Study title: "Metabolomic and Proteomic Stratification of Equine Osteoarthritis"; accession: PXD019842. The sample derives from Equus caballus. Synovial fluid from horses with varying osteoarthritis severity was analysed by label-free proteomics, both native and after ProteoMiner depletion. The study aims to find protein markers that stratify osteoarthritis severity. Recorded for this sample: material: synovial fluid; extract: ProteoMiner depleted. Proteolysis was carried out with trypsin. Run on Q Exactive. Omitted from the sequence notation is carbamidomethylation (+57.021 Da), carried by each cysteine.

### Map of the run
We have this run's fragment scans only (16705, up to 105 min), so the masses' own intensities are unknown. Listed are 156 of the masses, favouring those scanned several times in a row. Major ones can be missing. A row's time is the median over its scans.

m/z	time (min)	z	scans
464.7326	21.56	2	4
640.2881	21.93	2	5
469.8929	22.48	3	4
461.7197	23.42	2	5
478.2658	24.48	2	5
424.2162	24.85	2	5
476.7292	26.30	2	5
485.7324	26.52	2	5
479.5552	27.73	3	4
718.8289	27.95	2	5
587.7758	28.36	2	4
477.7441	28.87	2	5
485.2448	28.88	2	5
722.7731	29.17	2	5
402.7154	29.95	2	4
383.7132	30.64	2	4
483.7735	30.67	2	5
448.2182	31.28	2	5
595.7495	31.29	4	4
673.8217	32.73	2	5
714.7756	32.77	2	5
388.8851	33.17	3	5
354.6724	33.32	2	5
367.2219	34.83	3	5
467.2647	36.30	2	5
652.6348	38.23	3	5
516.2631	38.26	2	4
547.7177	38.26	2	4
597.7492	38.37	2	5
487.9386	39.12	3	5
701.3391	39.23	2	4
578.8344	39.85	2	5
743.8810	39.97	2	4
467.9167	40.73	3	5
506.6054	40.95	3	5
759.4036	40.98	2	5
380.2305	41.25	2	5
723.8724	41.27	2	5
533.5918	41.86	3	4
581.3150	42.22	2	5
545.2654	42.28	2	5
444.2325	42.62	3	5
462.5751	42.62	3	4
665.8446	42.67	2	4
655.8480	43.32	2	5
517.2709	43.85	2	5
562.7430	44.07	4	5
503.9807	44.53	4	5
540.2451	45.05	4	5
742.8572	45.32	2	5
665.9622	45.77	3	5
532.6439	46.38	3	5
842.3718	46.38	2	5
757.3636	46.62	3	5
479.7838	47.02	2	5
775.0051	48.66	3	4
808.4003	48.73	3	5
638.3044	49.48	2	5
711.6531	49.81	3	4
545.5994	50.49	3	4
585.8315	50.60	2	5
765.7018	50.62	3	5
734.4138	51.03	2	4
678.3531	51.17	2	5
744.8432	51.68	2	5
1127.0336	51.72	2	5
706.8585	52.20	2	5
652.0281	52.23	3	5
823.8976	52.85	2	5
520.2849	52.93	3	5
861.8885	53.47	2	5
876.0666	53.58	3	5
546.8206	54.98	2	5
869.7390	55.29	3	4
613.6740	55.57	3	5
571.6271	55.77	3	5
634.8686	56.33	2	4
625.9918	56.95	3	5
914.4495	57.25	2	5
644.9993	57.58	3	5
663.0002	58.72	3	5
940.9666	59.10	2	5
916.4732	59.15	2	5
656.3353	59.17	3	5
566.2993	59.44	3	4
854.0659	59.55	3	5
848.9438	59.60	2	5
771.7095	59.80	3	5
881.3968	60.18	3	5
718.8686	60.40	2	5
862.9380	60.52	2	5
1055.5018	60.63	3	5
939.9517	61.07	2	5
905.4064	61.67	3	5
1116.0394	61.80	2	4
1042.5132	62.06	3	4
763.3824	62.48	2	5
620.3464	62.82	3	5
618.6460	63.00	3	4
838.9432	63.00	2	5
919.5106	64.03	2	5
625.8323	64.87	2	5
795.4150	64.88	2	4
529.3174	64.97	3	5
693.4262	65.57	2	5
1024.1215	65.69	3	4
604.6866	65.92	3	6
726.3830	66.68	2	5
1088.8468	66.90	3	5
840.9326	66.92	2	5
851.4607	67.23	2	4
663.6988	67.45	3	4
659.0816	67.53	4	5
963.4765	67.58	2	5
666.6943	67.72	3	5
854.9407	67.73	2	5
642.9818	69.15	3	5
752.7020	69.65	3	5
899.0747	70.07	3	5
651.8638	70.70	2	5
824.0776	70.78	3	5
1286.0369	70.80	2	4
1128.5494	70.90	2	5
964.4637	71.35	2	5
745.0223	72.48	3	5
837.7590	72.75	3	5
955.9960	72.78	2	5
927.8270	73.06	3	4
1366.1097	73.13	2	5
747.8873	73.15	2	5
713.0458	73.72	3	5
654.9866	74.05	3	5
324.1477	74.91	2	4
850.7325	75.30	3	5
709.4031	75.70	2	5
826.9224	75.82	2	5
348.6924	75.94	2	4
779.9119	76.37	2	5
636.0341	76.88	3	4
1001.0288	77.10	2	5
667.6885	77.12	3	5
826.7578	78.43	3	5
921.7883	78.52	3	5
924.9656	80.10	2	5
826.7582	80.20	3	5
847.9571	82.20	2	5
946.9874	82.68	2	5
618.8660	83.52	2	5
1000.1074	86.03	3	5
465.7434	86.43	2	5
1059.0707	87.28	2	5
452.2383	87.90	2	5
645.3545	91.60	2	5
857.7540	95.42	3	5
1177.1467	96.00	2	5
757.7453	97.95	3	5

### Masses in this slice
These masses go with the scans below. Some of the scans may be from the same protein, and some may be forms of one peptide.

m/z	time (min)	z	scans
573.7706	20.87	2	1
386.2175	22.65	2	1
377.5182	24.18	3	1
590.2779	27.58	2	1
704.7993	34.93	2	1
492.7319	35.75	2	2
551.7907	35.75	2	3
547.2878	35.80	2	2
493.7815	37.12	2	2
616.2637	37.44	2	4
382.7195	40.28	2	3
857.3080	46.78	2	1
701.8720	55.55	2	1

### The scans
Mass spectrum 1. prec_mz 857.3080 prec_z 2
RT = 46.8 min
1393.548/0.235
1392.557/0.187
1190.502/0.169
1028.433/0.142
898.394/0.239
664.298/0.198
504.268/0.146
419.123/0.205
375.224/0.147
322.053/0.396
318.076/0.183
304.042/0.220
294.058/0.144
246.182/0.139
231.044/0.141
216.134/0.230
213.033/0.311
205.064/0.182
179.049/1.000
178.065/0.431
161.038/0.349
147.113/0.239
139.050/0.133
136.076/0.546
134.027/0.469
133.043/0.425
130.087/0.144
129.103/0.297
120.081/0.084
Ranking: unassigned

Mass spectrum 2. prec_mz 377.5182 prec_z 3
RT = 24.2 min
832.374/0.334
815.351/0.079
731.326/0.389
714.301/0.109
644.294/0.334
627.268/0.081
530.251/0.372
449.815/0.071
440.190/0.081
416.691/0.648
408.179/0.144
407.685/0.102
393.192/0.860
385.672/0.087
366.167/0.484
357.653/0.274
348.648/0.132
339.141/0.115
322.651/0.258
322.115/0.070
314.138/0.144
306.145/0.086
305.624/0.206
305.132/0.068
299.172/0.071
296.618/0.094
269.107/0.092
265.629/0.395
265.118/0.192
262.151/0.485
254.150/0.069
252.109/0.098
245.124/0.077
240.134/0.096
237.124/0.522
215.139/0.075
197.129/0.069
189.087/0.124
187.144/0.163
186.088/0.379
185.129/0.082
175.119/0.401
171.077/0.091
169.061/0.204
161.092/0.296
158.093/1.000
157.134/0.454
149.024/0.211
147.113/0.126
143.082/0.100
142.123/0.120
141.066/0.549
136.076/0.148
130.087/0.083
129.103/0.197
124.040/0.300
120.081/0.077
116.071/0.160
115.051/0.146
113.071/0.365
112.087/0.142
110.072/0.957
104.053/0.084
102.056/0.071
Ranking:
1) NAITSNHMSR | 99%
From: Complement factor H (CFH, F6ZQ77)
Fragment ions: imm M at 104.05; imm H at 110.07; imm R-NH3 at 112.09; int. AI-CO at 157.13; a2 at 158.09; int. TS-CO at 161.09; b2-NH3 at 169.06; int. TS-H2O at 171.08; y1 at 175.12; int. AI at 185.13; b2 at 186.09; int. IT-CO at 187.14; int. TS at 189.09; int. IT-H2O at 197.13; int. IT at 215.14; y2-NH3 at 245.12; int. NH at 252.11; y2 at 262.15; y4²⁺ at 265.63; int. HM at 269.11; b3 at 299.17; y5-NH3²⁺ at 314.14; y5²⁺ at 322.65; int. SNH at 339.14; y6-NH3²⁺ at 357.65; y6²⁺ at 366.17; y3 at 393.19; y7-H2O²⁺ at 407.69; y7-NH3²⁺ at 408.18; y7²⁺ at 416.69; int. TSNH at 440.19; y4 at 530.25; y5-NH3 at 627.27; y5 at 644.29; y6-NH3 at 714.30; y6 at 731.33; y7-NH3 at 815.35; y7 at 832.37

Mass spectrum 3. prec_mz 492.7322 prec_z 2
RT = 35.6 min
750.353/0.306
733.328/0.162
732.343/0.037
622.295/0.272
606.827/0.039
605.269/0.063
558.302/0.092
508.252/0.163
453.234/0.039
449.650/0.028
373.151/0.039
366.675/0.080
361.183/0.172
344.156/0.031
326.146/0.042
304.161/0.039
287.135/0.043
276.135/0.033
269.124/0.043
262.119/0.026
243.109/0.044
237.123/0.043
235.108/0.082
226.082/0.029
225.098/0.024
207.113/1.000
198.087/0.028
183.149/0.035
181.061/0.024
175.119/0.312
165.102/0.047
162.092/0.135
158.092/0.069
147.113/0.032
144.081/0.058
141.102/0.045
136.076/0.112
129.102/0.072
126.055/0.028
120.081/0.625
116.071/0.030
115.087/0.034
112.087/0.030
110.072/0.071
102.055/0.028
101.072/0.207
Ranking:
1) SFQNFGER | 99%
From: Albumin (ALB, P35747)
Fragment ions: imm Q at 101.07; imm E at 102.06; imm R-NH3 at 112.09; imm F at 120.08; y1-NH3 at 158.09; y1 at 175.12; a2 at 207.11; b2 at 235.11; int. QN at 243.11; int. NF at 262.12; int. FQ at 276.14; y2-NH3 at 287.14; y2 at 304.16; y3-NH3 at 344.16; y3 at 361.18; y6-H2O²⁺ at 366.68; y4 at 508.25; y5-NH3 at 605.27; y5 at 622.30; y6-H2O at 732.34; y6-NH3 at 733.33; y6 at 750.35

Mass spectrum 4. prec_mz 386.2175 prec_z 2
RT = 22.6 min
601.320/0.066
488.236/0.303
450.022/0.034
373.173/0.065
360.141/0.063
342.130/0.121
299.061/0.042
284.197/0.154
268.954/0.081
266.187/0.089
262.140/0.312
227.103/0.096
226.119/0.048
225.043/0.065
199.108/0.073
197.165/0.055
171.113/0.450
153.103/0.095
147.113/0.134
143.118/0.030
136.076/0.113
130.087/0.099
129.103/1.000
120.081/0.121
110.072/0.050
Ranking:
1) GILEPDK | 45%
2) GLLEPDK | 45%
From: SLIT and NTRK like family member 5 (SLITRK5, A0A3Q2L413)
Fragment ions for the first candidate: y1-H2O at 129.10; y1-NH3 at 130.09; a2 at 143.12; y1 at 147.11; b2-H2O at 153.10; b2 at 171.11; int. EP-CO at 199.11; int. EP at 227.10; y2 at 262.14; b3-H2O at 266.19; b3 at 284.20; int. EPD at 342.13; y4 at 488.24; y5 at 601.32

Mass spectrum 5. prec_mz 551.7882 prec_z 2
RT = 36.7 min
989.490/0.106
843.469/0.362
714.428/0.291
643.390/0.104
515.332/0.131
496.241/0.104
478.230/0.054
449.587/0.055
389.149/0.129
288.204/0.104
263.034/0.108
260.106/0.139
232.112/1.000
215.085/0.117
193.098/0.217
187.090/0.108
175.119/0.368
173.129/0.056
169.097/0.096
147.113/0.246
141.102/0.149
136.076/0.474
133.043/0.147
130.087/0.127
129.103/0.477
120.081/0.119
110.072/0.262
Ranking:
1) CVEAQGGLLR | 99%
From: ADAM metallopeptidase with thrombospondin type 1 motif 13 (ADAMTS13, A0A9L0SAN3)
Fragment ions: a1 at 133.04; y1 at 175.12; a2 at 232.11; b2 at 260.11; y2 at 288.20; b3 at 389.15; y5 at 515.33; y6 at 643.39; y7 at 714.43; y8 at 843.47

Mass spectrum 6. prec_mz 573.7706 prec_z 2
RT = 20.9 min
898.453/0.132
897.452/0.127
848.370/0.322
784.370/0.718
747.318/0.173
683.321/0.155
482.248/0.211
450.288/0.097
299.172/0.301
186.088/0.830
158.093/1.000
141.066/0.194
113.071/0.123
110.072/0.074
Compared with scan 2, the neutral mass is about 15.99 Da heavier. Shared peaks include that scan's b2 and b3. Moved by the same mass: that scan's y6 to 747.32, y7 to 848.37.
Ranking:
1) NAITSNHM[+15.9949]SR | 90%
From: Complement factor H (CFH, F6ZQ77)
Fragment ions: imm H at 110.07; a2 at 158.09; b2 at 186.09; b3 at 299.17; y4-CH4SO at 482.25; y6-CH4SO at 683.32; y6 at 747.32; y7-CH4SO at 784.37; y7 at 848.37; y8-CH4SO at 897.45; y8-CH4SO M+1 at 898.45

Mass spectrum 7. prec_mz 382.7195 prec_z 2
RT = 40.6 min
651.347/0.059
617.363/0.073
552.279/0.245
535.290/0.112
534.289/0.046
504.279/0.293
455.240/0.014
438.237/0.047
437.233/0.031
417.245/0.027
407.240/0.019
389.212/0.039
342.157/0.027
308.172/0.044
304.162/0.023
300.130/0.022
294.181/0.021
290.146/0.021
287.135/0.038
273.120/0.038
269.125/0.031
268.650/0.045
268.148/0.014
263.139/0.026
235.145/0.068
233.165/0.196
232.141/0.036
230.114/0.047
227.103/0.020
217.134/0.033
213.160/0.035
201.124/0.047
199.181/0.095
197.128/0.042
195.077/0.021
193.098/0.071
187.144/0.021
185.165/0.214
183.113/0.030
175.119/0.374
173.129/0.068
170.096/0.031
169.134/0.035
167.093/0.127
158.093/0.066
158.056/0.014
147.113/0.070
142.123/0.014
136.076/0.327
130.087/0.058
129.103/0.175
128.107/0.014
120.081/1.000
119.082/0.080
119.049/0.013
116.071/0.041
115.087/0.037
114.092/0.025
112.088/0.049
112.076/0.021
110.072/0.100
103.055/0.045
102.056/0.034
Ranking:
1) IVNGAYK | 70%
2) none of these | 30%
From: RAN binding protein 10 (RANBP10, A0A9L0RHV7), if the peptide is right
Fragment ions: y1-H2O at 129.10; y1-NH3 at 130.09; imm Y at 136.08; y1 at 147.11; a2 at 185.17; b2 at 213.16; y4 at 438.24; y5 at 552.28; y6 at 651.35

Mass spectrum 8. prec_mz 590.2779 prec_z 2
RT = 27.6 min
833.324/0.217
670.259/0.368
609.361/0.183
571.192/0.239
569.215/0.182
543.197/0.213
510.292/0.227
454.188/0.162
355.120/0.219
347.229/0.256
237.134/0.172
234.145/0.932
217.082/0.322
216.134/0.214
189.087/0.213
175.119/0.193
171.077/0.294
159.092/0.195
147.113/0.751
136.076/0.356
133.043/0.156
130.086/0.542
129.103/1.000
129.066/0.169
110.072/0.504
Ranking:
1) TDGCHVYLSK | 99%
From: Adenylyl cyclase-associated protein (A0A9L0R5P4)
Fragment ions: imm H at 110.07; y1-H2O at 129.10; y1-NH3 at 130.09; imm C(cam) at 133.04; imm Y at 136.08; y1 at 147.11; a2 at 189.09; y2-H2O at 216.13; b2 at 217.08; y2 at 234.15; int. HV at 237.13; y3 at 347.23; int. GCH at 355.12; int. GCHV at 454.19; y4 at 510.29; a5 at 543.20; b5 at 571.19; y5 at 609.36; b6 at 670.26; b7 at 833.32

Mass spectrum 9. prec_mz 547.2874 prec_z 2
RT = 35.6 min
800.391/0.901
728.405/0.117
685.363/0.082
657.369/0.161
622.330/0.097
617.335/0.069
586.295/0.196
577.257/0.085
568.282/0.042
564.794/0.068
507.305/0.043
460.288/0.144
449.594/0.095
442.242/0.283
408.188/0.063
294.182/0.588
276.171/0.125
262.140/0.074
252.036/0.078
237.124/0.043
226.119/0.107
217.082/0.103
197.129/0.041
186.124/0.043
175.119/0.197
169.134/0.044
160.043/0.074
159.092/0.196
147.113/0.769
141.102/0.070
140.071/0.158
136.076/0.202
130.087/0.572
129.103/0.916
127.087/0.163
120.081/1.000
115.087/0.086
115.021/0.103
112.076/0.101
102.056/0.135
Ranking: unknown

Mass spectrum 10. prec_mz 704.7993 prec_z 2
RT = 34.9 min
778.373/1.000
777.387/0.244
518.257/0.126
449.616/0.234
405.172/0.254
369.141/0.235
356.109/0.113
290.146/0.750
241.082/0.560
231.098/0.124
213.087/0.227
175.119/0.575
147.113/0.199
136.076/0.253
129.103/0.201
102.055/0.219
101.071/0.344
Ranking:
1) EEQEDPYLN[+0.9840]DR | 99%
From: Fibulin-1 (FBLN1, A0A3Q2GXX5)
Fragment ions: imm Q at 101.07; a1 at 102.06; imm Y at 136.08; y1 at 175.12; int. DP at 213.09; a2 at 231.10; b2-H2O at 241.08; y2 at 290.15; b3-H2O at 369.14; y3 at 405.17; y4 at 518.26; y6 at 778.37

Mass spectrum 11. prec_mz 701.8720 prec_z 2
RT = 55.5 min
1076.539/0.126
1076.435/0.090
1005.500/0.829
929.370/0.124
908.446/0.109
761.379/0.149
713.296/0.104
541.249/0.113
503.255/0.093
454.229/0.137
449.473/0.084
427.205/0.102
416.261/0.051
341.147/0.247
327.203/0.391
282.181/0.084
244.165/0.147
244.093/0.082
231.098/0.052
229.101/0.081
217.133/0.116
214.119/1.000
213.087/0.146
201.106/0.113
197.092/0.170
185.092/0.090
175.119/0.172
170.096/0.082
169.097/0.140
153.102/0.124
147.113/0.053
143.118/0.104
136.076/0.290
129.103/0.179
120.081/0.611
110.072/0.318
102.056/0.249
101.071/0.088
Ranking:
1) VNLAPFSEELRQ | 99%
From: Apolipoprotein A-I (APOA1, A0A9L0RR06)
Fragment ions: imm Q at 101.07; imm E at 102.06; imm F at 120.08; int. AP at 169.10; b2-NH3 at 197.09; b2 at 214.12; int. LAP at 282.18; b3 at 327.20; y3 at 416.26; y8²⁺ at 503.26; y6 at 761.38; y7 at 908.45; y8 at 1005.50; y9 at 1076.54

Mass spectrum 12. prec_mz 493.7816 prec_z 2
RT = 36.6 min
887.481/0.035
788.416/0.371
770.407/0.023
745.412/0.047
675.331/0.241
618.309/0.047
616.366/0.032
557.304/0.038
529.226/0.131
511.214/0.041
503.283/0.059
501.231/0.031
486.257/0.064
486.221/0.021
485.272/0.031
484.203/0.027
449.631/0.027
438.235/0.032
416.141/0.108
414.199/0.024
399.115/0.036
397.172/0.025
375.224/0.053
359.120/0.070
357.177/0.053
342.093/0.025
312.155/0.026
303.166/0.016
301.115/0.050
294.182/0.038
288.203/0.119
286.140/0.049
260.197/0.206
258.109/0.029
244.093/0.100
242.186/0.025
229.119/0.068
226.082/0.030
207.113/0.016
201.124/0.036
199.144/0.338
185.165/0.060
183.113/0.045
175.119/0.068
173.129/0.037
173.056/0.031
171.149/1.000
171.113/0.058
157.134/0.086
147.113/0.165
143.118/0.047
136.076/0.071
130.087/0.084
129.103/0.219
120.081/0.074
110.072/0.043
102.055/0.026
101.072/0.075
Ranking:
1) VVLGDQDLK | 99%
From: Factor VII-activating protease (HABP2, A0A5F5PJC3)
Fragment ions: imm Q at 101.07; y1-H2O at 129.10; y1-NH3 at 130.09; int. LG-CO at 143.12; y1 at 147.11; int. LG at 171.11; a2 at 171.15; int. GD at 173.06; b2 at 199.14; int. DL-CO at 201.12; int. DL at 229.12; y2-H2O at 242.19; int. DQ at 244.09; y2 at 260.20; int. LGD at 286.14; int. GDQ at 301.12; int. QDL at 357.18; int. DQD at 359.12; y3 at 375.22; int. LGDQ at 414.20; int. GDQD at 416.14; y4-H2O at 485.27; y4-NH3 at 486.26; y4 at 503.28; y5 at 618.31; y6 at 675.33; y7-H2O at 770.41; y7 at 788.42; y8 at 887.48

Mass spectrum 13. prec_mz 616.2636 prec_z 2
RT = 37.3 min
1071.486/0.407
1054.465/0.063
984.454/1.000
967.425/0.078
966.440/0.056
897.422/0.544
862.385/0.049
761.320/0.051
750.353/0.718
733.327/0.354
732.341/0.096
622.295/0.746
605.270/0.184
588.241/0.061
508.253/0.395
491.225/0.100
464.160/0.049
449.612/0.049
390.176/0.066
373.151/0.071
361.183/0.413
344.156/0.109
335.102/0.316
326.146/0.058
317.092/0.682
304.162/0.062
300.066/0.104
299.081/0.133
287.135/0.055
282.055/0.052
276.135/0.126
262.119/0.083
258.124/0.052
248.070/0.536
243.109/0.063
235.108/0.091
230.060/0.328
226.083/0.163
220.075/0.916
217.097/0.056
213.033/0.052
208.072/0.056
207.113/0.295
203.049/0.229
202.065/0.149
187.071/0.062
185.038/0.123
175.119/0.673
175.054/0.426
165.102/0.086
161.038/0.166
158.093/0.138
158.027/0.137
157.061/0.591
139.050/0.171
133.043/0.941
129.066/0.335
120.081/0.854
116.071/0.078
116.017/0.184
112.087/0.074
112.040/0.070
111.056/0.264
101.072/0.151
Compared with scan 3, this peptide measures about 247.06 Da heavier. Shared peaks include scan 3's y1, y2, y3, y4, y5 and y6.
Ranking:
1) CSSFQNFGER | 99%
From: Albumin (ALB, P35747)
Fragment ions: imm Q at 101.07; imm R-NH3 at 112.09; imm F at 120.08; a1 at 133.04; y1-NH3 at 158.09; y1 at 175.12; int. GE at 187.07; int. SF-CO at 207.11; int. SF-H2O at 217.10; a2 at 220.08; b2-H2O at 230.06; int. SF at 235.11; int. QN at 243.11; b2 at 248.07; int. NF at 262.12; int. FQ at 276.14; y2-NH3 at 287.14; y2 at 304.16; b3-H2O at 317.09; b3 at 335.10; y3-NH3 at 344.16; y3 at 361.18; int. FQN at 390.18; b4-H2O at 464.16; y4-NH3 at 491.23; y4 at 508.25; y5-NH3 at 605.27; y5 at 622.30; y6-H2O at 732.34; y6-NH3 at 733.33; y6 at 750.35; y7 at 897.42; y8-H2O at 966.44; y8-NH3 at 967.43; y8 at 984.45; y9-NH3 at 1054.47; y9 at 1071.49

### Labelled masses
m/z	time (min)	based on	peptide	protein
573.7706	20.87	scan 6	NAITSNHM[+15.9949]SR	CFH
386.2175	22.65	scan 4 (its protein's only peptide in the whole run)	GILEPDK (I or L uncertain)	SLITRK5 (rests on one peptide)
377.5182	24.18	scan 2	NAITSNHMSR	CFH
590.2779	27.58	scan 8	TDGCHVYLSK	Adenylyl cyclase-associated protein (A0A9L0R5P4)
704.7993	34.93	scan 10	EEQEDPYLN[+0.9840]DR	FBLN1
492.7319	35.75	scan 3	SFQNFGER	ALB
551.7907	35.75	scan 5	CVEAQGGLLR	ADAMTS13
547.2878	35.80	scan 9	unassigned	-
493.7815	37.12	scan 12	VVLGDQDLK	HABP2
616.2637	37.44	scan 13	CSSFQNFGER	ALB
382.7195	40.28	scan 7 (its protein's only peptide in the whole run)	IVNGAYK (uncertain)	RANBP10, if the peptide is right (rests on one peptide)
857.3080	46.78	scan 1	unassigned	-
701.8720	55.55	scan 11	VNLAPFSEELRQ	APOA1

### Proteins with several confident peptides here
- Scans 3 and 13: 2 peptides of Albumin (ALB, P35747). These scans cover residues 223-232 of its 607 residues.